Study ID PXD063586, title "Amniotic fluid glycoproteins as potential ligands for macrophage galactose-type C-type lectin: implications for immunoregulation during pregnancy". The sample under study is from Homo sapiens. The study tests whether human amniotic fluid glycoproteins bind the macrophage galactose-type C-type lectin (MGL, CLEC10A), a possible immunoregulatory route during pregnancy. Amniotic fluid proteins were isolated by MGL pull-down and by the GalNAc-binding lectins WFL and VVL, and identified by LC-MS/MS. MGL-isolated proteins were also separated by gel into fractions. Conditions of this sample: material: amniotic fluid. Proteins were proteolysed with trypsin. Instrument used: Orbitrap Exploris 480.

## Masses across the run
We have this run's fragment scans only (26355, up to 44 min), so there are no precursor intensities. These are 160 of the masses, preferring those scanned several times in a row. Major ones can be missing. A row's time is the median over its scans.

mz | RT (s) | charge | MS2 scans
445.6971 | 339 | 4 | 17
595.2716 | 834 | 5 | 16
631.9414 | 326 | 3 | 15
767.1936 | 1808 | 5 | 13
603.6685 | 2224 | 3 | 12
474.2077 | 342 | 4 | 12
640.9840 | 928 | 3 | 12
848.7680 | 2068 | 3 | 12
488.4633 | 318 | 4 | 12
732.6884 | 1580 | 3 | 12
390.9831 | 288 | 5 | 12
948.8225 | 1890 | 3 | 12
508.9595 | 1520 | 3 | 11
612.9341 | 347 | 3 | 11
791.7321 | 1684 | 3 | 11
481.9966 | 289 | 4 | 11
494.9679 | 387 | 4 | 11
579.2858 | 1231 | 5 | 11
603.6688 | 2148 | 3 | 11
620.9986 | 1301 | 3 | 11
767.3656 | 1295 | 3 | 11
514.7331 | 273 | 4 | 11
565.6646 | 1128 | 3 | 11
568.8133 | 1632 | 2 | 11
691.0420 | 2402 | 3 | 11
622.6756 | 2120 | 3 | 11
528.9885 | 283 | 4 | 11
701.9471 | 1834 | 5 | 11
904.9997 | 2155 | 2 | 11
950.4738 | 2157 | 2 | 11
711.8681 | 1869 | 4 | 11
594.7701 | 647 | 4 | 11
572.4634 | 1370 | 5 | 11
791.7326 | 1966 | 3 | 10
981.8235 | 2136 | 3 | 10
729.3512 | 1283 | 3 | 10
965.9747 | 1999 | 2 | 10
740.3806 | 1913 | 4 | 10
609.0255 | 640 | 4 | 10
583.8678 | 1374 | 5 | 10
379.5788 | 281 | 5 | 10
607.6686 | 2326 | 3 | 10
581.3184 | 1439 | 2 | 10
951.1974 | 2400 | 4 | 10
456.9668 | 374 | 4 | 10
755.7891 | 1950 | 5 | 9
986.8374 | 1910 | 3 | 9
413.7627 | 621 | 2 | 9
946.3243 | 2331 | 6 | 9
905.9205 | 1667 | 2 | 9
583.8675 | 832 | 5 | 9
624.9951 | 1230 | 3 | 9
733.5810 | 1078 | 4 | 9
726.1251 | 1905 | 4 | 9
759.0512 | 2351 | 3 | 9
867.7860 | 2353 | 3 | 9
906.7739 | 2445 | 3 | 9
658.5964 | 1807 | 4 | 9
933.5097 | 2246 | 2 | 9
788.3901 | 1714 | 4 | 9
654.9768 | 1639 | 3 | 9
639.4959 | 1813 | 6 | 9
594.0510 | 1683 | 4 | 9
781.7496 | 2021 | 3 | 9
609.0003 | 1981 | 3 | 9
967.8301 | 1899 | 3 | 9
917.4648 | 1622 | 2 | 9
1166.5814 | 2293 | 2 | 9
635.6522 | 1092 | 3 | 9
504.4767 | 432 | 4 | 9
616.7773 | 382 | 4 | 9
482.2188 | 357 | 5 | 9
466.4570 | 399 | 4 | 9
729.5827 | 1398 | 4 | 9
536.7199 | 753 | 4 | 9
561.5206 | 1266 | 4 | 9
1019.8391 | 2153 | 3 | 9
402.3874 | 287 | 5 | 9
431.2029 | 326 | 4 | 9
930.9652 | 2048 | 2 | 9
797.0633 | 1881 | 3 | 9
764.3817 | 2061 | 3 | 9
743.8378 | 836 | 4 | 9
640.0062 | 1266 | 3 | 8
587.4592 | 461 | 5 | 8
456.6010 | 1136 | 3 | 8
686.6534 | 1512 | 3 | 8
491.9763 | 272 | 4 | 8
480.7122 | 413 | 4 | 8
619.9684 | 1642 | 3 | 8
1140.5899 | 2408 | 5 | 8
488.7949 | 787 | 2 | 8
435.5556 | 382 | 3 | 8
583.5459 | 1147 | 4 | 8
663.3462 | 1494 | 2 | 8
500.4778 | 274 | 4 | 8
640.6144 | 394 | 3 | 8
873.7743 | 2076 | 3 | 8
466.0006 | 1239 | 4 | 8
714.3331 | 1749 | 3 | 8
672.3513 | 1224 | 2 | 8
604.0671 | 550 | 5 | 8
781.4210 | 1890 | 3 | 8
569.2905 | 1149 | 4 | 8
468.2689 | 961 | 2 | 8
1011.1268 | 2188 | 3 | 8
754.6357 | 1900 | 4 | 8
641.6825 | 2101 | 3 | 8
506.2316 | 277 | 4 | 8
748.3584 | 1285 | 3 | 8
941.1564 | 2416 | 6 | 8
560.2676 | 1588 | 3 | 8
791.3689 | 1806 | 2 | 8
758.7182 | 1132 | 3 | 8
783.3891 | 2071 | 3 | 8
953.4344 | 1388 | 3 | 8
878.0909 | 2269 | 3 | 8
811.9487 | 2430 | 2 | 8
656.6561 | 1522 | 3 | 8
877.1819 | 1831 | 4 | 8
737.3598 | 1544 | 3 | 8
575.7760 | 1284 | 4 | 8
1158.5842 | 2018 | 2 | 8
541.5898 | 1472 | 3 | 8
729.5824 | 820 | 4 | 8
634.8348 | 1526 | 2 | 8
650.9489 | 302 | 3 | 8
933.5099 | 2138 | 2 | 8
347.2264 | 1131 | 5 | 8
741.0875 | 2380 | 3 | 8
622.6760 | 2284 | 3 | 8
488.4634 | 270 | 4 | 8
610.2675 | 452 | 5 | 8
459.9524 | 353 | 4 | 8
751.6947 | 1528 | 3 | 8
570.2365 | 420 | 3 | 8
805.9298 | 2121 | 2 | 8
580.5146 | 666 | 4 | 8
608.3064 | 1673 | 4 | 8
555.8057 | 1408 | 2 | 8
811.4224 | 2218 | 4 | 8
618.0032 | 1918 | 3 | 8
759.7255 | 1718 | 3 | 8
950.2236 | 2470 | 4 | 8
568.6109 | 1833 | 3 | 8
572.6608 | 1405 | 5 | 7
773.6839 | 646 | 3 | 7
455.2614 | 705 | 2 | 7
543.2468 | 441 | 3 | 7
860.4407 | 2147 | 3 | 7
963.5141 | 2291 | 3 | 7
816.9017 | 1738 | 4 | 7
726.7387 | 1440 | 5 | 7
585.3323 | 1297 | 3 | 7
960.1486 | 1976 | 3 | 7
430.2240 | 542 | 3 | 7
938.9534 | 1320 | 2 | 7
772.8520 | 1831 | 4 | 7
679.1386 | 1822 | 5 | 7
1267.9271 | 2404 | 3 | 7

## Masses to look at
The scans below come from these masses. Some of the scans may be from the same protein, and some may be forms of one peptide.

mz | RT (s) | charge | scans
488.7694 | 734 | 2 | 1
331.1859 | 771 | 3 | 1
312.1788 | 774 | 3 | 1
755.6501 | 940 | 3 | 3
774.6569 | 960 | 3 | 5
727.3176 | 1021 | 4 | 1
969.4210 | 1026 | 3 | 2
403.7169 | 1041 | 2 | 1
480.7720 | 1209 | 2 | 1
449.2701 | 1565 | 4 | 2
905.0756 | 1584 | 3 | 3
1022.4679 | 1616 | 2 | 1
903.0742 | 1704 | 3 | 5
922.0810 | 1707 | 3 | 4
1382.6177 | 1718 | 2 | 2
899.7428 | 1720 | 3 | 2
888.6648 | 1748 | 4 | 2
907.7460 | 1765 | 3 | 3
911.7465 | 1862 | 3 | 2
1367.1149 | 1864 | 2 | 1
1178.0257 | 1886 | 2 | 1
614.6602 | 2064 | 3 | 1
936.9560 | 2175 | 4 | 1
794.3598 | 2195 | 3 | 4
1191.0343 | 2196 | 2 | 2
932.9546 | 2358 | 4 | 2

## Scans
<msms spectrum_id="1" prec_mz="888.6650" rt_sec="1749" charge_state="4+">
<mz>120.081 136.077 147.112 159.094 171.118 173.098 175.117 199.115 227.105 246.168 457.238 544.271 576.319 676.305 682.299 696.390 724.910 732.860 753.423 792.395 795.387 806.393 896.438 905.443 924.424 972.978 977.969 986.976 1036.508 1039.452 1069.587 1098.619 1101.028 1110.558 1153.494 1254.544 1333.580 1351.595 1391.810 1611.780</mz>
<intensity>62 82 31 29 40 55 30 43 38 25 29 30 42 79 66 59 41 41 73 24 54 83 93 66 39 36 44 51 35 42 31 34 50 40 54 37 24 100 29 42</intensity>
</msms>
Ranking:
1) LC[Carbamidomethyl]MAALKH[Carbamidomethyl]QPQEFPTYVEPTNDEIC[Carbamidomethyl]EAFR: 0.30
2) LC[Carbamidomethyl]MAALK[Carbamidomethyl]HQPQEFPTYVEPTNDEIC[Carbamidomethyl]EAFR: 0.30
3) LC[Carbamidomethyl]M[Carbamidomethyl]AALKHQPQEFPTYVEPTNDEIC[Carbamidomethyl]EAFR: 0.05
The fragments leave the site open.
Fragment assignments, assuming the first:
mz,ion
120.081,imm F
136.077,imm Y
175.117,y1
676.305,y11²⁺
682.299,y5
732.860,b12²⁺
795.387,y6
806.393,b13²⁺
896.438,b15-H2O²⁺
905.443,b15²⁺
924.424,y7
977.969,b16-H2O²⁺
986.976,b16²⁺
1036.508,b17²⁺
1039.452,y8
1101.028,b18²⁺
1110.558,b9
1153.494,y9
1254.544,y10
1333.580,y11-H2O
1351.595,y11
1611.780,b13

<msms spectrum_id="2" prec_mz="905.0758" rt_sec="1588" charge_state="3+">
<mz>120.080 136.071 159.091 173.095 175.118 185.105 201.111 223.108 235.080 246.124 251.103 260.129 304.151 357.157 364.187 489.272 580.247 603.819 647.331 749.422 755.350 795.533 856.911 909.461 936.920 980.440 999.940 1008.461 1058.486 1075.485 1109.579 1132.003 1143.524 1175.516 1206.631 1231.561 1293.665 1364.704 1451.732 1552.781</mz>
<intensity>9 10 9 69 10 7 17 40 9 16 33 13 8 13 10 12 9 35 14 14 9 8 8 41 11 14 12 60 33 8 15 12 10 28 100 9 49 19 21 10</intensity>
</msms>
Ranking:
1) SYLSM[Oxidation]VGSC[Carbamidomethyl]C[Carbamidomethyl]TSASPTVC[Carbamidomethyl]FLK[Carbamidomethyl]ER: 0.60
2) SYLSM[Oxidation]VGSC[Carbamidomethyl]C[Carbamidomethyl]TSASPTVC[Carbamidomethyl]FLKE[Carbamidomethyl]R: 0.15
The fragments leave the site open.
Fragment assignments, assuming the first:
mz,ion
120.080,imm F
175.118,y1
223.108,a2
251.103,b2
364.187,b3
580.247,b5-H2O
603.819,y9²⁺
647.331,y10²⁺
856.911,y14²⁺
909.461,y6
936.920,y15²⁺
980.440,y16²⁺
999.940,y17-H2O²⁺
1058.486,y18²⁺
1109.579,y8
1132.003,y19²⁺
1143.524,y20-CH4SO²⁺
1175.516,y20²⁺
1206.631,y9
1293.665,y10
1364.704,y11
1451.732,y12
1552.781,y13

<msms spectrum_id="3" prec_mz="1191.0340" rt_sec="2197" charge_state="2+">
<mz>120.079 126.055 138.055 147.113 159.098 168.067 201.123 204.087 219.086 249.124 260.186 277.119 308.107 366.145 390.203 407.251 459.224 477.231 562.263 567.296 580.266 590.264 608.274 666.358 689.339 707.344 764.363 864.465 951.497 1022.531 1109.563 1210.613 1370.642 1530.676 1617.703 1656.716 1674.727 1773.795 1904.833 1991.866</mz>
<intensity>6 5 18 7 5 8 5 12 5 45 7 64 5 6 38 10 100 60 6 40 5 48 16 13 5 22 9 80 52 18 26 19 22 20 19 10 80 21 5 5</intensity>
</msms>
Ranking:
1) [Delta:H(2)C(2)]-SYLSMVGSC[Carbamidomethyl]C[Carbamidomethyl]TSASPTVC[Carbamidomethyl]FLK: 0.90
Fragment assignments:
mz,ion
120.079,imm F
147.113,y1
201.123,int(LS)
249.124,a2
277.119,b2
308.107,int(C[Carbamidomethyl]F)
390.203,b3
459.224,b4-H2O
477.231,b4
567.296,y4
590.264,b5-H2O
608.274,b5
666.358,y5
689.339,b6-H2O
707.344,b6
764.363,b7
864.465,y7
951.497,y8
1022.531,y9
1109.563,y10
1210.613,y11
1370.642,y12
1530.676,y13
1617.703,y14
1656.716,y15-H2O
1674.727,y15
1773.795,y16
1904.833,y17
1991.866,y18

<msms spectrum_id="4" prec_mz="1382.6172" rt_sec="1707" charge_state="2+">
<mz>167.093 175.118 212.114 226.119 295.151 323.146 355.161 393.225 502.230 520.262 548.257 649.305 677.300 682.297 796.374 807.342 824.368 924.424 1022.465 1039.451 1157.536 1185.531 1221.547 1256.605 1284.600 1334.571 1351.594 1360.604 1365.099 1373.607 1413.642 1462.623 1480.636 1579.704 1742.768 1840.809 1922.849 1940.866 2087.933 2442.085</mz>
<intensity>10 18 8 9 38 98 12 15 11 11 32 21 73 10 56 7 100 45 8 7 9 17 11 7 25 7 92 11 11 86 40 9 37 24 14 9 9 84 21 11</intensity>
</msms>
Ranking:
1) [Carbamidomethyl]-HQPQEFPTYVEPTNDEIC[Carbamidomethyl]EAFR: 0.55
2) H[Carbamidomethyl]QPQEFPTYVEPTNDEIC[Carbamidomethyl]EAFR: 0.15
The fragments leave the site open.
Fragment assignments, assuming the first:
mz,ion
167.093,a1
175.118,y1
226.119,int(QP)
295.151,a2
323.146,b2
355.161,int(PQE)
393.225,y3
502.230,int(PQEF)
520.262,a4
548.257,b4
649.305,a5
677.300,b5
682.297,y5
796.374,a6
807.342,b6-NH3
824.368,b6
924.424,y7
1022.465,b8
1039.451,y8
1157.536,a9
1185.531,b9
1221.547,y20²⁺
1256.605,a10
1284.600,b10
1334.571,y11-NH3
1351.594,y11
1373.607,precursor-H2O²⁺
1413.642,b11
1462.623,y12-H2O
1480.636,y12
1579.704,y13
1742.768,y14
1840.809,b15
1922.849,y16-H2O
1940.866,y16
2087.933,y17
2442.085,y20

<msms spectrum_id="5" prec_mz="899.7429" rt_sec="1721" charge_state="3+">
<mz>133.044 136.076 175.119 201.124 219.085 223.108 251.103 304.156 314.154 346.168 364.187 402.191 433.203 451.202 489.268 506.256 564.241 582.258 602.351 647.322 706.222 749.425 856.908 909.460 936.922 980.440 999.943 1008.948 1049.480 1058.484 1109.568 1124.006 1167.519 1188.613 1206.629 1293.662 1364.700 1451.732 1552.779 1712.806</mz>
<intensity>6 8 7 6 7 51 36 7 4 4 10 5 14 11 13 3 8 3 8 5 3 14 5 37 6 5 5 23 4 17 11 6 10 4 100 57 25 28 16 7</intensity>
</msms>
Ranking:
1) SYLSMVGSC[Carbamidomethyl]C[Carbamidomethyl]TSASPTVC[Carbamidomethyl]FLK[Carbamidomethyl]ER: 0.70
Fragment assignments:
mz,ion
133.044,imm C(cam)
136.076,imm Y
175.119,y1
201.124,int(LS)
223.108,a2
251.103,b2
364.187,b3
582.258,b5
749.425,y5
856.908,y14²⁺
909.460,y6
936.922,y15²⁺
980.440,y16²⁺
999.943,y17-H2O²⁺
1008.948,y17²⁺
1049.480,y18-H2O²⁺
1058.484,y18²⁺
1109.568,y8
1124.006,y19²⁺
1167.519,y20²⁺
1188.613,y9-H2O
1206.629,y9
1293.662,y10
1364.700,y11
1451.732,y12
1552.779,y13
1712.806,y14

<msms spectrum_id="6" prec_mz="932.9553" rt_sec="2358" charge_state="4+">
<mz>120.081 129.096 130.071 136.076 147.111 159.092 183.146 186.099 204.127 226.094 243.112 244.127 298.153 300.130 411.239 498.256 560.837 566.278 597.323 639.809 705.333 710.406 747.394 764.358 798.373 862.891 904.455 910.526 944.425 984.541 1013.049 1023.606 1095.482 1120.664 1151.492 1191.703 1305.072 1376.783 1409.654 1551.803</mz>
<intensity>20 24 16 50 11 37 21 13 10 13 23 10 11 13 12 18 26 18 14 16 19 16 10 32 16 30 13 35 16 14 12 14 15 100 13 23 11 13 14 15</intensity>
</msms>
Ranking:
1) KDPK[Carbamidomethyl]EYANQFMWEYSTNYGQAPLSLLVSYTK: 0.50
2) KDPKE[Carbamidomethyl]YANQFMWEYSTNYGQAPLSLLVSYTK: 0.15
3) K[Carbamidomethyl]DPKEYANQFMWEYSTNYGQAPLSLLVSYTK: 0.05
The fragments leave the site open.
Fragment assignments, assuming the first:
mz,ion
120.081,imm F
136.076,imm Y
147.111,y1
159.092,imm W
244.127,b2
498.256,y4
560.837,y10²⁺
566.278,b9²⁺
597.323,y5
639.809,b10²⁺
705.333,b11²⁺
710.406,y6
798.373,b12²⁺
862.891,b13²⁺
910.526,y8
944.425,b14²⁺
1023.606,y9
1095.482,b17²⁺
1120.664,y10
1191.703,y11
1305.072,b21²⁺
1376.783,y13
1409.654,b11

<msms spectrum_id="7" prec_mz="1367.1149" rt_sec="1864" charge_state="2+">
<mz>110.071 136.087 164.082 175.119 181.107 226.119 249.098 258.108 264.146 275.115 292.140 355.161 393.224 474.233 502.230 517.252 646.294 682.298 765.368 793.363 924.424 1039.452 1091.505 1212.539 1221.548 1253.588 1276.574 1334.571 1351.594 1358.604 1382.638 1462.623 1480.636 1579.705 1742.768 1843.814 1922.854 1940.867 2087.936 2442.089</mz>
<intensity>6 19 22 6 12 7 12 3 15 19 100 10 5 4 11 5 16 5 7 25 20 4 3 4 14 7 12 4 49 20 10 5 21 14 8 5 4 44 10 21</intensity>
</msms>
Ranking:
1) [Delta:H(2)C(2)]-HQPQEFPTYVEPTNDEIC[Carbamidomethyl]EAFR: 0.85
Fragment assignments:
mz,ion
110.071,imm H
136.087,a1
164.082,b1
175.119,y1
226.119,int(QP)
258.108,int(QE)
264.146,a2
275.115,b2-NH3
292.140,b2
355.161,int(PQE)
393.224,y3
502.230,int(PQEF)
517.252,b4
646.294,b5
682.298,y5
765.368,a6
793.363,b6
924.424,y7
1039.452,y8
1212.539,y20-H2O²⁺
1221.548,y20²⁺
1253.588,b10
1276.574,y21-H2O²⁺
1334.571,y11-NH3
1351.594,y11
1358.604,precursor-NH3²⁺
1382.638,b11
1462.623,y12-H2O
1480.636,y12
1579.705,y13
1742.768,y14
1843.814,y15
1922.854,y16-H2O
1940.867,y16
2087.936,y17
2442.089,y20

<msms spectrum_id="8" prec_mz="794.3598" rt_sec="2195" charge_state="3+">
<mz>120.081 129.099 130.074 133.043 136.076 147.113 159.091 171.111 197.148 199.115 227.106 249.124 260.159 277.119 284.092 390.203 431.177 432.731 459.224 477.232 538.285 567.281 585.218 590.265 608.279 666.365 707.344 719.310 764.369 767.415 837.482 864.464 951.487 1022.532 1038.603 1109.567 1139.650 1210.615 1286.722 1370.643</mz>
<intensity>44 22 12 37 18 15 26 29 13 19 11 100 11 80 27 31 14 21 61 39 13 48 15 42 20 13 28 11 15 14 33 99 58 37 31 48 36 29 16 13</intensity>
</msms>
Same neutral mass as scan 3, at another charge and at about the same time. Recurring here: scan 3's y1, y5, y7, y8, y9, y10, y11 and y12.
Ranking:
1) [Delta:H(2)C(2)]-SYLSMVGSC[Carbamidomethyl]C[Carbamidomethyl]TSASPTVC[Carbamidomethyl]FLK: 0.90
Fragment assignments:
mz,ion
120.081,imm F
133.043,imm C(cam)
136.076,imm Y
147.113,y1
249.124,a2
277.119,b2
390.203,b3
432.731,y7²⁺
459.224,b4-H2O
477.232,b4
590.265,b5-H2O
608.279,b5
666.365,y5
707.344,b6
764.369,b7
767.415,y6
864.464,y7
951.487,y8
1022.532,y9
1109.567,y10
1210.615,y11
1370.643,y12

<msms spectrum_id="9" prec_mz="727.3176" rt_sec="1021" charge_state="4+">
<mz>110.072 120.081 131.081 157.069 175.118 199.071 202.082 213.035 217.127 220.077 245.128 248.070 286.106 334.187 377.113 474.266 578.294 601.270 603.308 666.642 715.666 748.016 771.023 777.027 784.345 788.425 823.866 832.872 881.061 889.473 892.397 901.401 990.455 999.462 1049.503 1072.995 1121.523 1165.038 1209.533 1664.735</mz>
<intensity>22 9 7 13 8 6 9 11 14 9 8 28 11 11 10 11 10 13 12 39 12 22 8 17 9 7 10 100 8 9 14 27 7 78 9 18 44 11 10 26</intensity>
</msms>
Ranking:
1) SC[Carbamidomethyl]ESNSPFPVHPGTAEC[Carbamidomethyl]C[Carbamidomethyl]TK[Carbamidomethyl]EGLER: 0.90
Fragment assignments:
mz,ion
110.072,imm H
120.081,imm F
175.118,y1
202.082,int(SN)
220.077,a2
245.128,int(PF)
248.070,b2
334.187,int(PVH)
377.113,b3
474.266,y4
601.270,y15³⁺
603.308,y5
666.642,y17³⁺
715.666,y18³⁺
748.016,y19³⁺
777.027,y20³⁺
784.345,y13²⁺
788.425,y6
823.866,y14-H2O²⁺
832.872,y14²⁺
889.473,y7
892.397,y15-H2O²⁺
901.401,y15²⁺
990.455,y17-H2O²⁺
999.462,y17²⁺
1049.503,y8
1072.995,y18²⁺
1121.523,y19²⁺
1165.038,y20²⁺
1209.533,y9
1664.735,y14

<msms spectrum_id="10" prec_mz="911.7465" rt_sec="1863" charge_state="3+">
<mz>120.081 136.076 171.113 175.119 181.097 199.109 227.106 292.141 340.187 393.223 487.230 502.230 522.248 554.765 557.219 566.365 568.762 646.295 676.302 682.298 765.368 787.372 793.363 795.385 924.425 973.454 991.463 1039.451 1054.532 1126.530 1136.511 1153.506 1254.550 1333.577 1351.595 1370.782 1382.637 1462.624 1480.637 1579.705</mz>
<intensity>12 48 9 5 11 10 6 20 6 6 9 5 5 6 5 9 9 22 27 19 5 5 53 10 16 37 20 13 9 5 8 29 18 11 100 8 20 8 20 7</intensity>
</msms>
The same neutral mass as scan 7, in a different charge state and at about the same time. The peaks in common include that scan's y1, y3, y5, y7, y8, y11, y12 and y13.
Ranking:
1) [Delta:H(2)C(2)]-HQPQEFPTYVEPTNDEIC[Carbamidomethyl]EAFR: 0.85
Fragment assignments:
mz,ion
120.081,imm F
136.076,imm Y
171.113,int(PT-CO)
175.119,y1
181.097,int(PT-H2O)
199.109,int(PT)
292.141,b2
393.223,y3
487.230,b8-H2O²⁺
502.230,int(PQEF)
557.219,int(PTNDE)
568.762,b9-H2O²⁺
646.295,b5
676.302,y11²⁺
682.298,y5
765.368,a6
793.363,b6
795.385,y6
924.425,y7
973.454,b8-H2O
991.463,b8
1039.451,y8
1136.511,b9-H2O
1254.550,y10
1333.577,y11-H2O
1351.595,y11
1382.637,b11
1462.624,y12-H2O
1480.637,y12
1579.705,y13

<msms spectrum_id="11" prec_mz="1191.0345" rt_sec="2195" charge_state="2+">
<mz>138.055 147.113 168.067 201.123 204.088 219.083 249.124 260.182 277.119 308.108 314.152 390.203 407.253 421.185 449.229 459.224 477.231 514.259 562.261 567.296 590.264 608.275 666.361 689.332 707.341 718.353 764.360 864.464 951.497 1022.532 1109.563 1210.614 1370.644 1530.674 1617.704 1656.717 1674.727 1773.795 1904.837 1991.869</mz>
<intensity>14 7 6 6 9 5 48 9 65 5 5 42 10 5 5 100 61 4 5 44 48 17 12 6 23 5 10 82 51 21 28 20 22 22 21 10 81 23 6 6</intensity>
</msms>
The same precursor as scan 3 and at about the same time. Recurring here: scan 3's y11, y12, y13, y14, y15, y16, y17 and y18.
Ranking:
1) [Delta:H(2)C(2)]-SYLSMVGSC[Carbamidomethyl]C[Carbamidomethyl]TSASPTVC[Carbamidomethyl]FLK: 0.85
Fragment assignments:
mz,ion
147.113,y1
201.123,int(LS)
249.124,a2
277.119,b2
308.108,int(C[Carbamidomethyl]F)
390.203,b3
459.224,b4-H2O
477.231,b4
567.296,y4
590.264,b5-H2O
608.275,b5
666.361,y5
689.332,b6-H2O
707.341,b6
764.360,b7
864.464,y7
951.497,y8
1022.532,y9
1109.563,y10
1210.614,y11
1370.644,y12
1530.674,y13
1617.704,y14
1656.717,y15-H2O
1674.727,y15
1773.795,y16
1904.837,y17
1991.869,y18

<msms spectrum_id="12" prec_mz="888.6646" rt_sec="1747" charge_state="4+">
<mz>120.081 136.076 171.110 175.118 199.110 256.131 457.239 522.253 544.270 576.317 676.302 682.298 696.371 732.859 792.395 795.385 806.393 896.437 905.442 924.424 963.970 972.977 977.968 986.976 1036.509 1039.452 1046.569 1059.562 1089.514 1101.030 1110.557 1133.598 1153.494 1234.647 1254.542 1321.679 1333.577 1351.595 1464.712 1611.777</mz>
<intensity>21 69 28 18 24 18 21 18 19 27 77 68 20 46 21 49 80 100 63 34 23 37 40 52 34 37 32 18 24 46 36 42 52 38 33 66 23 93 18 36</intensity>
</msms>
Ranking:
1) LC[Carbamidomethyl]MAALKH[Carbamidomethyl]QPQEFPTYVEPTNDEIC[Carbamidomethyl]EAFR: 0.30
2) LC[Carbamidomethyl]MAALK[Carbamidomethyl]HQPQEFPTYVEPTNDEIC[Carbamidomethyl]EAFR: 0.30
3) LC[Carbamidomethyl]M[Carbamidomethyl]AALKHQPQEFPTYVEPTNDEIC[Carbamidomethyl]EAFR: 0.05
The fragments leave the site open.
Fragment assignments, assuming the first:
mz,ion
120.081,imm F
136.076,imm Y
175.118,y1
199.110,int(PT)
676.302,y11²⁺
682.298,y5
732.859,b12²⁺
795.385,y6
806.393,b13²⁺
896.437,b15-H2O²⁺
905.442,b15²⁺
924.424,y7
977.968,b16-H2O²⁺
986.976,b16²⁺
1036.509,b17²⁺
1039.452,y8
1101.030,b18²⁺
1110.557,b9
1153.494,y9
1254.542,y10
1333.577,y11-H2O
1351.595,y11
1464.712,b12
1611.777,b13

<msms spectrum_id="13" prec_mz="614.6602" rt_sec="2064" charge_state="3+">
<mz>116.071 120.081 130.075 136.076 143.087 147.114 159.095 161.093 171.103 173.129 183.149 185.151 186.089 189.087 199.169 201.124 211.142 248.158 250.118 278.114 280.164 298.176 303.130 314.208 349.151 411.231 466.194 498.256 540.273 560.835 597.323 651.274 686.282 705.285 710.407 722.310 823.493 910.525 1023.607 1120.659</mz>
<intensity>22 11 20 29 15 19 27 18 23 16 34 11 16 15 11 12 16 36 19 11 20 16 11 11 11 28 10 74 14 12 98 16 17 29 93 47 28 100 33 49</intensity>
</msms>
Ranking:
1) STNYGQAPLSLLVSYTK: 0.99
Fragment assignments:
mz,ion
116.071,y2-NH3²⁺
136.076,imm Y
147.114,y1
161.093,a2
173.129,int(LS-CO)
186.089,int(GQ)
189.087,b2
201.124,int(LS)
248.158,y2
250.118,int(NY-CO)
278.114,int(NY)
280.164,int(PLS-H2O)
298.176,int(PLS)
303.130,b3
314.208,int(LSL)
349.151,int(YGQ)
466.194,b4
498.256,y4
560.835,y10²⁺
597.323,y5
651.274,b6
705.285,b7-NH3
710.407,y6
722.310,b7
823.493,y7
910.525,y8
1023.607,y9
1120.659,y10

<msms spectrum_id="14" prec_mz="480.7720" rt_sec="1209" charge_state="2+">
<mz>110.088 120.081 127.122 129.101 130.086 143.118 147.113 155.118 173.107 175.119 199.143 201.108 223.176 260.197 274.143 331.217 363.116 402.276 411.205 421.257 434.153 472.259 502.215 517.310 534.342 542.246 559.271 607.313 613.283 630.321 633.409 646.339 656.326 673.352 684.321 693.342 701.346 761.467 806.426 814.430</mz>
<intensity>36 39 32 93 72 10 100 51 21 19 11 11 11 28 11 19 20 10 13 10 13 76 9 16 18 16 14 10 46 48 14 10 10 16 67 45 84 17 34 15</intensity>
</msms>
Ranking:
1) [Delta:H(2)C(2)]-KLC[Carbamidomethyl]MAALK: 0.90
Fragment assignments:
mz,ion
127.122,a1
129.101,y1-H2O
130.086,y1-NH3
147.113,y1
155.118,b1
260.197,y2
363.116,int(C[Carbamidomethyl]MA)
411.205,b3-NH3
434.153,int(C[Carbamidomethyl]MAA)
472.259,precursor-NH3²⁺
542.246,b4-NH3
559.271,b4
613.283,b5-NH3
673.352,a6
684.321,b6-NH3
693.342,y6
701.346,b6
806.426,y7
814.430,b7

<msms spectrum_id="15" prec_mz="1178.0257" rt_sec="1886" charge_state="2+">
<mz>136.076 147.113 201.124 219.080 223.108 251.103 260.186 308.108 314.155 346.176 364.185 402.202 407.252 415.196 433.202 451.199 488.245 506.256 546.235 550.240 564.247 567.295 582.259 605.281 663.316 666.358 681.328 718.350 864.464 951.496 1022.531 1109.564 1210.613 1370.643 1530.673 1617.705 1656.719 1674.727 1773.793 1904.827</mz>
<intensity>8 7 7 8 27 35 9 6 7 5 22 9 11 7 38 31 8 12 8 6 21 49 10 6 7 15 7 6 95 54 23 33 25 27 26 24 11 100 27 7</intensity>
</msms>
Relative to scan 3, the neutral mass is about 26.02 Da lighter. Shared peaks include that scan's y10, y11, y12, y13, y14, y15, y16 and y17. Shifted by that mass: scan 3's b2 to 251.103, b3 to 364.185, b5 to 582.259, b6 to 681.328.
Ranking:
1) SYLSMVGSC[Carbamidomethyl]C[Carbamidomethyl]TSASPTVC[Carbamidomethyl]FLK: 0.99
Fragment assignments:
mz,ion
136.076,imm Y
147.113,y1
201.124,int(LS)
219.080,int(SM)
223.108,a2
251.103,b2
308.108,int(C[Carbamidomethyl]F)
346.176,b3-H2O
364.185,b3
564.247,b5-H2O
567.295,y4
582.259,b5
663.316,b6-H2O
666.358,y5
681.328,b6
864.464,y7
951.496,y8
1022.531,y9
1109.564,y10
1210.613,y11
1370.643,y12
1530.673,y13
1617.705,y14
1656.719,y15-H2O
1674.727,y15
1773.793,y16
1904.827,y17

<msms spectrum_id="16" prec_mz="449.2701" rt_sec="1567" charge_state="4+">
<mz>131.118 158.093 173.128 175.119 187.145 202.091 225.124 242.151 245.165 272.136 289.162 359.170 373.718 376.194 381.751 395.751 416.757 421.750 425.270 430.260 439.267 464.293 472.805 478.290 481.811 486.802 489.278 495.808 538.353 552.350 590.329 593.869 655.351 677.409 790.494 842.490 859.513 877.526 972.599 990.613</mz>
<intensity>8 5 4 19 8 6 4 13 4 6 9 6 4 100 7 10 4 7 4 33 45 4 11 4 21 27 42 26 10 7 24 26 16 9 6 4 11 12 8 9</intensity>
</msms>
Ranking:
1) LQLKH[Carbamidomethyl]LSLLTTLSNR: 0.35
2) LQLK[Carbamidomethyl]HLSLLTTLSNR: 0.35
The fragments leave the site open.
Fragment assignments, assuming the first:
mz,ion
158.093,y1-NH3
175.119,y1
225.124,b2-NH3
242.151,b2
272.136,y2-NH3
289.162,y2
359.170,y3-NH3
376.194,y3
395.751,b6²⁺
430.260,b7-H2O²⁺
439.267,b7²⁺
486.802,b8-H2O²⁺
489.278,y4
495.808,b8²⁺
552.350,b9²⁺
590.329,y5
593.869,b10-H2O²⁺
677.409,b5
790.494,b6
859.513,b7-H2O
877.526,b7
972.599,b8-H2O
990.613,b8

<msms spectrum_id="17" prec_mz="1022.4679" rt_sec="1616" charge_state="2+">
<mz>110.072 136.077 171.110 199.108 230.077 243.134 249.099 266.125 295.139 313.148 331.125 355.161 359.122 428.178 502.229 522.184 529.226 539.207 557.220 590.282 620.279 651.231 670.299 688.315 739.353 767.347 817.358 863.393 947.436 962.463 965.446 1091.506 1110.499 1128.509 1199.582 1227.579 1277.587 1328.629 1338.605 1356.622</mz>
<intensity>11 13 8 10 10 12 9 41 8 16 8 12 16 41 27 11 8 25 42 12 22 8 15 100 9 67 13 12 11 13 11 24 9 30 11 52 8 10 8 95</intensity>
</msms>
Ranking:
1) HQPQEFPTYVEPTNDEI: 0.90
Fragment assignments:
mz,ion
110.072,imm H
136.077,imm Y
199.108,int(PT)
230.077,int(ND)
243.134,y2-H2O
249.099,b2-NH3
266.125,b2
331.125,int(TND)
355.161,int(PQE)
359.122,int(NDE)
428.178,int(PTND)
502.229,int(PQEF)
557.220,int(PTNDE)
590.282,int(PTYVE)
620.279,b5
670.299,y6-H2O
688.315,y6
739.353,a6
767.347,b6
817.358,y7
947.436,b8-H2O
965.446,b8
1110.499,b9-H2O
1128.509,b9
1199.582,a10
1227.579,b10
1277.587,y11
1328.629,a11
1338.605,b11-H2O
1356.622,b11

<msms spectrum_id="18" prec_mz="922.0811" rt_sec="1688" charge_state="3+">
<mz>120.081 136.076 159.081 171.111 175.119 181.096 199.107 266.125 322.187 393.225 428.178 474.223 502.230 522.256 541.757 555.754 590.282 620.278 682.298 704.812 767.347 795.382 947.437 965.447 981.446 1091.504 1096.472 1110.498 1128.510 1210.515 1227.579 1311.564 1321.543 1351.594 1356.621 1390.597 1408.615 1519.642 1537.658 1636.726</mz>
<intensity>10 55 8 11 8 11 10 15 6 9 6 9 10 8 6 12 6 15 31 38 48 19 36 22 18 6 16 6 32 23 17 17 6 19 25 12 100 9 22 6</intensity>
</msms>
Compared with scan 10, this peptide measures about 31.00 Da heavier. The peaks in common include scan 10's y1, y3, y5 and y6.
Ranking:
1) HQPQEFPTYVEPTNDE[Carbamidomethyl]IC[Carbamidomethyl]EAFR: 0.90
Fragment assignments:
mz,ion
120.081,imm F
136.076,imm Y
171.111,int(PT-CO)
175.119,y1
181.096,int(PT-H2O)
199.107,int(PT)
266.125,b2
322.187,y2
393.225,y3
428.178,int(PTND)
474.223,b8-H2O²⁺
502.230,int(PQEF)
555.754,b9-H2O²⁺
590.282,int(PTYVE)
620.278,b5
682.298,y5
704.812,y11²⁺
767.347,b6
795.382,y6
947.437,b8-H2O
965.447,b8
981.446,y7
1096.472,y8
1110.498,b9-H2O
1128.510,b9
1210.515,y9
1227.579,b10
1311.564,y10
1356.621,b11
1390.597,y11-H2O
1408.615,y11
1519.642,y12-H2O
1537.658,y12
1636.726,y13

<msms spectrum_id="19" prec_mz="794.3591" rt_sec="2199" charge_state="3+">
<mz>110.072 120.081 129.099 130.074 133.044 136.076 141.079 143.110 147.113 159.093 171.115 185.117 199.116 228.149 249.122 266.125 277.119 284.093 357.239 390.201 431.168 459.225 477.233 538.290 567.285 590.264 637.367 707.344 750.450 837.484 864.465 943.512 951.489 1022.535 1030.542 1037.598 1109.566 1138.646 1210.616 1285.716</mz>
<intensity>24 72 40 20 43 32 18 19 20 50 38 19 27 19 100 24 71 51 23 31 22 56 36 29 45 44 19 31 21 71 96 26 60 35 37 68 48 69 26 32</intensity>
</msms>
Same neutral mass as scan 11, at another charge and at about the same time. Shared peaks include that scan's b4, b6, y1, y7, y8, y9, y10 and y11.
Ranking:
1) [Delta:H(2)C(2)]-SYLSMVGSC[Carbamidomethyl]C[Carbamidomethyl]TSASPTVC[Carbamidomethyl]FLK: 0.85
Fragment assignments:
mz,ion
120.081,imm F
133.044,imm C(cam)
136.076,imm Y
147.113,y1
249.122,a2
277.119,b2
390.201,b3
459.225,b4-H2O
477.233,b4
590.264,b5-H2O
707.344,b6
864.465,y7
951.489,y8
1022.535,y9
1109.566,y10
1210.616,y11

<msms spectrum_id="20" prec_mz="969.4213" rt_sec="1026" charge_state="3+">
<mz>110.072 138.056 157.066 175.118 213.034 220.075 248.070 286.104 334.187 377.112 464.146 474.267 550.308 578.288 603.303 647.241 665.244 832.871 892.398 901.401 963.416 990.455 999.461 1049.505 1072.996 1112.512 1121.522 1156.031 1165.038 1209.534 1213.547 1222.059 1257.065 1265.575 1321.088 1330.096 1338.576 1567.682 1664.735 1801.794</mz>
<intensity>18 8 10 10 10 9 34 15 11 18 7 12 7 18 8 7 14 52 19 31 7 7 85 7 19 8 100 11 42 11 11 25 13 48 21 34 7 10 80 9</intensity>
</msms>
The same neutral mass as scan 9, in a different charge state and at about the same time. Recurring here: scan 9's y9, y14, y14²⁺, y15²⁺, y17²⁺, y18²⁺, y19²⁺ and y20²⁺.
Ranking:
1) SC[Carbamidomethyl]ESNSPFPVHPGTAEC[Carbamidomethyl]C[Carbamidomethyl]TK[Carbamidomethyl]EGLER: 0.70
Fragment assignments:
mz,ion
110.072,imm H
175.118,y1
220.075,a2
248.070,b2
334.187,int(PVH)
377.112,b3
464.146,b4
474.267,y4
603.303,y5
832.871,y14²⁺
892.398,y15-H2O²⁺
901.401,y15²⁺
963.416,precursor-H2O³⁺
990.455,y17-H2O²⁺
999.461,y17²⁺
1049.505,y8
1072.996,y18²⁺
1112.512,y19-H2O²⁺
1121.522,y19²⁺
1156.031,y20-H2O²⁺
1165.038,y20²⁺
1209.534,y9
1213.547,y21-NH3²⁺
1222.059,y21²⁺
1257.065,y22-NH3²⁺
1265.575,y22²⁺
1321.088,y23-H2O²⁺
1330.096,y23²⁺
1338.576,y10
1567.682,y13
1664.735,y14
1801.794,y15

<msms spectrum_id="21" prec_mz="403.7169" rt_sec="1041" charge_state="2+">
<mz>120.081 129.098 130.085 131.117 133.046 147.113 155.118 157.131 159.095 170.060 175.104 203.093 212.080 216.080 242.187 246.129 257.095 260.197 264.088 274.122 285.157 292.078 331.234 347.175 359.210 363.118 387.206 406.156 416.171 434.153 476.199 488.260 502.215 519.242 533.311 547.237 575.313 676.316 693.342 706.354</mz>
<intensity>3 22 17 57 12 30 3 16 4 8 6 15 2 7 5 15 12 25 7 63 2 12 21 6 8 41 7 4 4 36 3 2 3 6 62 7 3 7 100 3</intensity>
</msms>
Compared with scan 14, this peptide measures about 154.11 Da lighter. Recurring here: that scan's y1, y2 and y6. Shifted by that mass: that scan's b6 to 547.237 (b5 here).
Ranking:
1) LC[Carbamidomethyl]MAALK: 0.99
Fragment assignments:
mz,ion
130.085,y1-NH3
147.113,y1
242.187,y2-H2O
246.129,a2
260.197,y2
274.122,b2
292.078,int(C[Carbamidomethyl]M)
331.234,y3
347.175,y6²⁺
363.118,int(C[Carbamidomethyl]MA)
387.206,int(MAAL)
434.153,int(C[Carbamidomethyl]MAA)
476.199,b4
519.242,a5
533.311,y5
547.237,b5
676.316,y6-NH3
693.342,y6

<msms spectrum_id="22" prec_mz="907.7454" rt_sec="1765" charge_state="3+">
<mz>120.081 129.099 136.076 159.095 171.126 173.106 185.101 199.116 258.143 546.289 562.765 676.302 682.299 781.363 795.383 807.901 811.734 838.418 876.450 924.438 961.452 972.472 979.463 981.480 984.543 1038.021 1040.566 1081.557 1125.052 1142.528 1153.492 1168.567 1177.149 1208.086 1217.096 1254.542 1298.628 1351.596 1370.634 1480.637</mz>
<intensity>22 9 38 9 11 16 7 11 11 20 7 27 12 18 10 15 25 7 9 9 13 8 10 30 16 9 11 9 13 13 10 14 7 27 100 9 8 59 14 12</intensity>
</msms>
Ranking:
1) HQPQE[Methyl]FPTYVEPTNDEIC[Carbamidomethyl]EAFR: 0.35
Fragment assignments:
mz,ion
120.081,imm F
136.076,imm Y
562.765,b9-H2O²⁺
676.302,y11²⁺
682.299,y5
781.363,b6
795.383,y6
961.452,b8-H2O
979.463,b8
1142.528,b9
1153.492,y9
1254.542,y10
1351.596,y11
1370.634,b11
1480.637,y12

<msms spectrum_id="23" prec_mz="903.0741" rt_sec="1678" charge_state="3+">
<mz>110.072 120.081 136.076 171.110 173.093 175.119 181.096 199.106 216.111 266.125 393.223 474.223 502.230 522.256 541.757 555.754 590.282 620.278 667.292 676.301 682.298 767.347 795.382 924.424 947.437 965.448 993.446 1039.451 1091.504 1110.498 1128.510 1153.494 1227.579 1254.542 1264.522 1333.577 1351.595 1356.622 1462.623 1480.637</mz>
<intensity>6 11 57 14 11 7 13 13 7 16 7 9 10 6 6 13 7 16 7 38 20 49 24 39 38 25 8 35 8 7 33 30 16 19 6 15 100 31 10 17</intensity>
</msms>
Against scan 18, this peptide measures about 57.02 Da lighter. The peaks in common include scan 18's b8, b9, b10, b11, y1, y3, y5 and y6. Shifted by that mass: scan 18's y7 to 924.424, y8 to 1039.451, y9 to 1153.494, y10 to 1254.542, y11 to 1351.595.
Ranking:
1) HQPQEFPTYVEPTNDEIC[Carbamidomethyl]EAFR: 0.99
Fragment assignments:
mz,ion
110.072,imm H
120.081,imm F
136.076,imm Y
175.119,y1
181.096,int(PT-H2O)
199.106,int(PT)
266.125,b2
393.223,y3
474.223,b8-H2O²⁺
502.230,int(PQEF)
555.754,b9-H2O²⁺
590.282,int(PTYVE)
620.278,b5
667.292,y11-H2O²⁺
676.301,y11²⁺
682.298,y5
767.347,b6
795.382,y6
924.424,y7
947.437,b8-H2O
965.448,b8
1039.451,y8
1110.498,b9-H2O
1128.510,b9
1153.494,y9
1227.579,b10
1254.542,y10
1333.577,y11-H2O
1351.595,y11
1356.622,b11
1462.623,y12-H2O
1480.637,y12

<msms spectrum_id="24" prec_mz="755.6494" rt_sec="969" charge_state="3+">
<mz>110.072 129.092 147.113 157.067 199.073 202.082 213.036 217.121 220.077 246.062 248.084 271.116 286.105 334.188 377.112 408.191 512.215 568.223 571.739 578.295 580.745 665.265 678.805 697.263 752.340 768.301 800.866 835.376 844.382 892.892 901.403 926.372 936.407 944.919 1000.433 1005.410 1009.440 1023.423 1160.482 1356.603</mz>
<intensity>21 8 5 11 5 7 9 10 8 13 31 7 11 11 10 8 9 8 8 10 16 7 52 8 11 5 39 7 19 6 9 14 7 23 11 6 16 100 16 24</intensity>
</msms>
Compared with scan 9, the neutral mass is about 641.31 Da lighter. The peaks in common include scan 9's b3. Shifted by that mass, divided by the ion's charge: that scan's y6 to 147.113 (y1 here), y8 to 408.191 (y3 here), y9 to 568.223 (y4 here), y14 to 1023.423 (y9 here), y14²⁺ to 512.215 (y9²⁺ here).
Ranking:
1) SC[Carbamidomethyl]ESNSPFPVHPGTAEC[Carbamidomethyl]C[Carbamidomethyl]TK: 0.99
Fragment assignments:
mz,ion
110.072,imm H
147.113,y1
202.082,int(SN)
220.077,a2
334.188,int(PVH)
377.112,b3
408.191,y3
512.215,y9²⁺
568.223,y4
571.739,y10-H2O²⁺
580.745,y10²⁺
678.805,y12²⁺
697.263,y5
752.340,y13²⁺
768.301,y6
800.866,y14²⁺
835.376,y15-H2O²⁺
844.382,y15²⁺
892.892,y16-NH3²⁺
901.403,y16²⁺
926.372,y8
936.407,y17-NH3²⁺
944.919,y17²⁺
1000.433,y18-H2O²⁺
1005.410,y9-H2O
1009.440,y18²⁺
1023.423,y9
1160.482,y10
1356.603,y12

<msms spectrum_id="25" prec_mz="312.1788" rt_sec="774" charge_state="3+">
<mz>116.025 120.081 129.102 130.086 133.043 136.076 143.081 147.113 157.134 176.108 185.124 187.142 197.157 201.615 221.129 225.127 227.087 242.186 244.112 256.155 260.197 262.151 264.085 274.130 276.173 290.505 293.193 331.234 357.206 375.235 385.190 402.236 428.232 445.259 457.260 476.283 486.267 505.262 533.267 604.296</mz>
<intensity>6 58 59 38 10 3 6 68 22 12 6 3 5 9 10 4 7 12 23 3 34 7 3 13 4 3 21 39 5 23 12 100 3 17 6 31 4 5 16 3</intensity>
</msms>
Against scan 21, the neutral mass is about 128.10 Da heavier. The peaks in common include that scan's y1, y2 and y3. Shifted by that mass: that scan's b4 to 604.296 (b5 here).
Ranking:
1) KLC[Carbamidomethyl]MAALK: 0.99
Fragment assignments:
mz,ion
129.102,y1-H2O
130.086,y1-NH3
133.043,imm C(cam)
147.113,y1
201.615,b3²⁺
242.186,b2
260.197,y2
331.234,y3
385.190,b3-NH3
604.296,b5

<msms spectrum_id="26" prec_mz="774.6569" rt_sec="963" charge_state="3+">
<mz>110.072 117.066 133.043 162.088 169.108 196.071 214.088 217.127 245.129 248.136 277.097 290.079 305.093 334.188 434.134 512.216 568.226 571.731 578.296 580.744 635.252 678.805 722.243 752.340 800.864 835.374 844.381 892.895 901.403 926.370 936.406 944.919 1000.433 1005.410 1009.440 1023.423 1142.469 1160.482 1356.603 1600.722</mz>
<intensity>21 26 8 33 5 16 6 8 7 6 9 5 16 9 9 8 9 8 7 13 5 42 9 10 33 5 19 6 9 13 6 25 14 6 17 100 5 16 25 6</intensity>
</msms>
Relative to scan 24, this peptide measures about 57.02 Da heavier. Recurring here: that scan's y12, y12²⁺, y13²⁺, y14²⁺, y15²⁺, y16²⁺, y17²⁺ and y18²⁺. Moved by the same mass: that scan's b3 to 434.134.
Ranking:
1) [Carbamidomethyl]-SC[Carbamidomethyl]ESNSPFPVHPGTAEC[Carbamidomethyl]C[Carbamidomethyl]TK: 0.85
Fragment assignments:
mz,ion
110.072,imm H
117.066,a1
133.043,imm C(cam)
245.129,int(PF)
277.097,a2
290.079,int(C[Carbamidomethyl]E)
305.093,b2
334.188,int(PVH)
434.134,b3
512.216,y9²⁺
568.226,y4
580.744,y10²⁺
678.805,y12²⁺
722.243,b6
752.340,y13²⁺
800.864,y14²⁺
835.374,y15-H2O²⁺
844.381,y15²⁺
892.895,y16-NH3²⁺
901.403,y16²⁺
926.370,y8
936.406,y17-NH3²⁺
944.919,y17²⁺
1000.433,y18-H2O²⁺
1005.410,y9-H2O
1009.440,y18²⁺
1023.423,y9
1142.469,y10-H2O
1160.482,y10
1356.603,y12
1600.722,y14

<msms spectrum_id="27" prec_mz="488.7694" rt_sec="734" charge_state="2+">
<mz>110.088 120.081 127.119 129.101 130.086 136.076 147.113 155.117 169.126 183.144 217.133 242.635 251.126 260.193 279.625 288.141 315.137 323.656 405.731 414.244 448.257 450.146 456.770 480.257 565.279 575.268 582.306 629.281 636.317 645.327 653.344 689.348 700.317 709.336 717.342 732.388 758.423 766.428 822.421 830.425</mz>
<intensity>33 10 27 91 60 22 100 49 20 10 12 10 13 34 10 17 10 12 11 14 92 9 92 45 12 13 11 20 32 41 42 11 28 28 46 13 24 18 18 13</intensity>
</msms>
Against scan 14, this peptide measures about 15.99 Da heavier. Recurring here: scan 14's b1 and y1. Shifted by that mass: that scan's b4 to 575.268, b6 to 717.342, b7 to 830.425, y6 to 709.336, y7 to 822.421.
Ranking:
1) [Delta:H(2)C(2)]-KLC[Carbamidomethyl]M[Oxidation]AALK: 0.90
Fragment assignments:
mz,ion
129.101,y1-H2O
130.086,y1-NH3
147.113,y1
155.117,b1
279.625,b4-NH3²⁺
323.656,b5²⁺
450.146,int(C[Carbamidomethyl]M[Oxidation]AA)
456.770,precursor-CH4SO²⁺
480.257,precursor-NH3²⁺
575.268,b4
582.306,b5-CH4SO
629.281,b5-NH3
653.344,b6-CH4SO
689.348,a6
700.317,b6-NH3
709.336,y6
717.342,b6
758.423,y7-CH4SO
766.428,b7-CH4SO
822.421,y7
830.425,b7

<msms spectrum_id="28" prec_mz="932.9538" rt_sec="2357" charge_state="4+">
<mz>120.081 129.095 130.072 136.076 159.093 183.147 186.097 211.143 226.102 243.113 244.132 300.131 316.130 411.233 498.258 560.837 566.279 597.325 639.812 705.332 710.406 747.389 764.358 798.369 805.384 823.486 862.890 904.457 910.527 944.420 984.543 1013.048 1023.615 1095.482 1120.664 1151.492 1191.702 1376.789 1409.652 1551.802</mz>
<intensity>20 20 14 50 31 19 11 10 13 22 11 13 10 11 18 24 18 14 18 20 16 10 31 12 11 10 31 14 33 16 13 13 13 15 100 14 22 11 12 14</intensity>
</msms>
Ranking:
1) KDPK[Carbamidomethyl]EYANQFMWEYSTNYGQAPLSLLVSYTK: 0.45
2) KDPKE[Carbamidomethyl]YANQFMWEYSTNYGQAPLSLLVSYTK: 0.15
3) K[Carbamidomethyl]DPKEYANQFMWEYSTNYGQAPLSLLVSYTK: 0.05
The fragments leave the site open.
Fragment assignments, assuming the first:
mz,ion
120.081,imm F
136.076,imm Y
159.093,imm W
211.143,int(PL)
244.132,b2
316.130,int(WE)
498.258,y4
560.837,y10²⁺
566.279,b9²⁺
597.325,y5
639.812,b10²⁺
705.332,b11²⁺
710.406,y6
798.369,b12²⁺
823.486,y7
862.890,b13²⁺
910.527,y8
944.420,b14²⁺
1023.615,y9
1095.482,b17²⁺
1120.664,y10
1191.702,y11
1376.789,y13
1409.652,b11

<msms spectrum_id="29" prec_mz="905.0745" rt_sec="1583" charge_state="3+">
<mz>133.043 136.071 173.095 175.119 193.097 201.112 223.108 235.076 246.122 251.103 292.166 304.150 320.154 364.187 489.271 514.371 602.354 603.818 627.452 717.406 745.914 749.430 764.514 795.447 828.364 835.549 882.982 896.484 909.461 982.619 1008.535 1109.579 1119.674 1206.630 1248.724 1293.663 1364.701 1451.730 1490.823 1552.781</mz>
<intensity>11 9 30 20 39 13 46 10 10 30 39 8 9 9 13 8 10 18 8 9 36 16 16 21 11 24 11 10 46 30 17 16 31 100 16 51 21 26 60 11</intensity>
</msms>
Ranking:
1) SYLSM[Oxidation]VGSC[Carbamidomethyl]C[Carbamidomethyl]TSASPTVC[Carbamidomethyl]FLK[Carbamidomethyl]ER: 0.60
2) SYLSM[Oxidation]VGSC[Carbamidomethyl]C[Carbamidomethyl]TSASPTVC[Carbamidomethyl]FLKE[Carbamidomethyl]R: 0.15
The fragments leave the site open.
Fragment assignments, assuming the first:
mz,ion
133.043,imm C(cam)
175.119,y1
223.108,a2
235.076,int(SM[Oxidation])
251.103,b2
364.187,b3
603.818,y9²⁺
749.430,y5
909.461,y6
1008.535,y7
1109.579,y8
1206.630,y9
1293.663,y10
1364.701,y11
1451.730,y12
1552.781,y13

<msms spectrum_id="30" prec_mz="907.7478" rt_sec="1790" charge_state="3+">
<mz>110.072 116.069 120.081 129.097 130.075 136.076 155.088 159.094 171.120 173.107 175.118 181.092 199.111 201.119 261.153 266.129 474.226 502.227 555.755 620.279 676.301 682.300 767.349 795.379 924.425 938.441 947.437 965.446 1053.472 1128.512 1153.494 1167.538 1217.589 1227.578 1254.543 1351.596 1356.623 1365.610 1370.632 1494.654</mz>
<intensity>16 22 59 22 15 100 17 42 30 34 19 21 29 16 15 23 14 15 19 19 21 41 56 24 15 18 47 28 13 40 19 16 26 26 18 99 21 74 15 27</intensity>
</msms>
Relative to scan 23, this peptide measures about 14.02 Da heavier. Recurring here: scan 23's y1, y5, y6, y7, y9, y10, y11 and y11²⁺. Shifted by that mass: scan 23's b11 to 1370.632, y12 to 1494.654.
Ranking:
1) HQPQEFPTYVE[Methyl]PTNDEIC[Carbamidomethyl]EAFR: 0.90
Fragment assignments:
mz,ion
110.072,imm H
120.081,imm F
136.076,imm Y
175.118,y1
474.226,b8-H2O²⁺
502.227,int(PQEF)
555.755,b9-H2O²⁺
620.279,b5
676.301,y11²⁺
682.300,y5
767.349,b6
795.379,y6
924.425,y7
947.437,b8-H2O
965.446,b8
1128.512,b9
1153.494,y9
1227.578,b10
1254.543,y10
1351.596,y11
1370.632,b11
1494.654,y12

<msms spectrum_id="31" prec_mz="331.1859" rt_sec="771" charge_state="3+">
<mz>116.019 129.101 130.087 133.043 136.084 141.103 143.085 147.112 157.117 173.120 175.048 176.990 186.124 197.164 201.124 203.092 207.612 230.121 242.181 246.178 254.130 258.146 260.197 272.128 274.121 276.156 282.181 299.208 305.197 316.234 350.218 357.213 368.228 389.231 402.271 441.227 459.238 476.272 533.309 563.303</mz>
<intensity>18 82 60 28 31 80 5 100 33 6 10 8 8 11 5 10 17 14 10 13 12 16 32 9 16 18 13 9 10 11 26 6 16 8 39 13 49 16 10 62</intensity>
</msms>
Against scan 25, the neutral mass is about 57.02 Da heavier. Recurring here: scan 25's y1 and y2. Shifted by that mass, divided by the ion's charge: scan 25's b2 to 299.208, b3²⁺ to 230.121.
Ranking:
1) [Carbamidomethyl]-KLC[Carbamidomethyl]MAALK: 0.65
2) K[Carbamidomethyl]LC[Carbamidomethyl]MAALK: 0.20
The fragments leave the site open.
Fragment assignments, assuming the first:
mz,ion
129.101,y1-H2O
130.087,y1-NH3
133.043,imm C(cam)
141.103,b2-H2O²⁺
147.112,y1
186.124,b1
230.121,b3²⁺
260.197,y2
274.121,int(LC[Carbamidomethyl])
282.181,b2-NH3
299.208,b2
402.271,y4
441.227,b3-H2O
459.238,b3
533.309,y5

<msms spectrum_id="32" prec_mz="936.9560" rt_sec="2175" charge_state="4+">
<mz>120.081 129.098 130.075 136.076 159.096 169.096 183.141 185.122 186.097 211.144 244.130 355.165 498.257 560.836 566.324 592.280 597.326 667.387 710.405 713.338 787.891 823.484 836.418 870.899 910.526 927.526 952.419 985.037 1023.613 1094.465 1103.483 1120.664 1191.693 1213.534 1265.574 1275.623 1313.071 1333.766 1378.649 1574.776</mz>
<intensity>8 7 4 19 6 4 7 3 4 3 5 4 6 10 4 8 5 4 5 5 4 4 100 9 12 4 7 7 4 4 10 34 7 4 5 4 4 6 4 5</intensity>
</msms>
Ranking:
1) KDPK[Carbamidomethyl]EYANQFM[Oxidation]WEYSTNYGQAPLSLLVSYTK: 0.20
2) KDPKE[Carbamidomethyl]YANQFM[Oxidation]WEYSTNYGQAPLSLLVSYTK: 0.05
The fragments leave the site open.
Fragment assignments, assuming the first:
mz,ion
120.081,imm F
136.076,imm Y
169.096,int(AP)
211.144,int(PL)
244.130,b2
498.257,y4
560.836,y10²⁺
597.326,y5
710.405,y6
713.338,b11²⁺
823.484,y7
870.899,b13²⁺
910.526,y8
952.419,b14²⁺
1023.613,y9
1094.465,b17-H2O²⁺
1103.483,b17²⁺
1120.664,y10
1191.693,y11
1213.534,b19²⁺
1313.071,b21²⁺

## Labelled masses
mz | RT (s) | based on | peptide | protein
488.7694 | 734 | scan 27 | [Delta:H(2)C(2)]-KLC[Carbamidomethyl]M[Oxidation]AALK | GC
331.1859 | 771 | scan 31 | [Carbamidomethyl]-KLC[Carbamidomethyl]MAALK (site uncertain) | GC
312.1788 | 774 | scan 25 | KLC[Carbamidomethyl]MAALK | GC
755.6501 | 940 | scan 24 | SC[Carbamidomethyl]ESNSPFPVHPGTAEC[Carbamidomethyl]C[Carbamidomethyl]TK | GC
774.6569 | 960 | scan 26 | [Carbamidomethyl]-SC[Carbamidomethyl]ESNSPFPVHPGTAEC[Carbamidomethyl]C[Carbamidomethyl]TK | GC
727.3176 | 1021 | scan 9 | SC[Carbamidomethyl]ESNSPFPVHPGTAEC[Carbamidomethyl]C[Carbamidomethyl]TK[Carbamidomethyl]EGLER | GC
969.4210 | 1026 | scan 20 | SC[Carbamidomethyl]ESNSPFPVHPGTAEC[Carbamidomethyl]C[Carbamidomethyl]TK[Carbamidomethyl]EGLER (uncertain) | GC, if the peptide is right
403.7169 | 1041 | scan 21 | LC[Carbamidomethyl]MAALK | GC
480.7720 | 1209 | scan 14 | [Delta:H(2)C(2)]-KLC[Carbamidomethyl]MAALK | GC
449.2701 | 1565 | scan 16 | LQLKH[Carbamidomethyl]LSLLTTLSNR (only a guess) | GC, if the peptide is right
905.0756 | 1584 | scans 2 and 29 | SYLSM[Oxidation]VGSC[Carbamidomethyl]C[Carbamidomethyl]TSASPTVC[Carbamidomethyl]FLK[Carbamidomethyl]ER (uncertain) | GC, if the peptide is right
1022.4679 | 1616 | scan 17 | HQPQEFPTYVEPTNDEI | GC
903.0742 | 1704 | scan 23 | HQPQEFPTYVEPTNDEIC[Carbamidomethyl]EAFR | GC
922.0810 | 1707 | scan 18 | HQPQEFPTYVEPTNDE[Carbamidomethyl]IC[Carbamidomethyl]EAFR | GC
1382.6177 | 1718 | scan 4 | [Carbamidomethyl]-HQPQEFPTYVEPTNDEIC[Carbamidomethyl]EAFR (uncertain) | GC, if the peptide is right
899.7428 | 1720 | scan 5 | SYLSMVGSC[Carbamidomethyl]C[Carbamidomethyl]TSASPTVC[Carbamidomethyl]FLK[Carbamidomethyl]ER (uncertain) | GC, if the peptide is right
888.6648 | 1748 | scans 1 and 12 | LC[Carbamidomethyl]MAALKH[Carbamidomethyl]QPQEFPTYVEPTNDEIC[Carbamidomethyl]EAFR (only a guess) | GC, if the peptide is right
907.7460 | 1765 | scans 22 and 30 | HQPQEFPTYVE[Methyl]PTNDEIC[Carbamidomethyl]EAFR | GC
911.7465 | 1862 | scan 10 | [Delta:H(2)C(2)]-HQPQEFPTYVEPTNDEIC[Carbamidomethyl]EAFR | GC
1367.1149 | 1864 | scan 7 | [Delta:H(2)C(2)]-HQPQEFPTYVEPTNDEIC[Carbamidomethyl]EAFR | GC
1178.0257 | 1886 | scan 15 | SYLSMVGSC[Carbamidomethyl]C[Carbamidomethyl]TSASPTVC[Carbamidomethyl]FLK | GC
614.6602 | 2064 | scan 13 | STNYGQAPLSLLVSYTK | GC
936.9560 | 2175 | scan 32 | KDPK[Carbamidomethyl]EYANQFM[Oxidation]WEYSTNYGQAPLSLLVSYTK (only a guess) | GC, if the peptide is right
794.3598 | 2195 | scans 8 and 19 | [Delta:H(2)C(2)]-SYLSMVGSC[Carbamidomethyl]C[Carbamidomethyl]TSASPTVC[Carbamidomethyl]FLK | GC
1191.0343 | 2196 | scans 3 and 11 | [Delta:H(2)C(2)]-SYLSMVGSC[Carbamidomethyl]C[Carbamidomethyl]TSASPTVC[Carbamidomethyl]FLK | GC
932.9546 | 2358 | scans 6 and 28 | KDPK[Carbamidomethyl]EYANQFMWEYSTNYGQAPLSLLVSYTK (only a guess) | GC, if the peptide is right

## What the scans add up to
- Scans 3, 7, 8, 9, 10, 11, 13, 14, 15, 17, 18, 19, 21, 23, 24, 25, 26, 27, 30 and 31: 8 peptides of Vitamin D-binding protein (GC, P02774). These scans cover residues 95-149 and 164-201 of its 474 residues. Scans 1, 2, 4, 5, 6, 12, 16, 20, 22, 28, 29 and 32 may belong here too.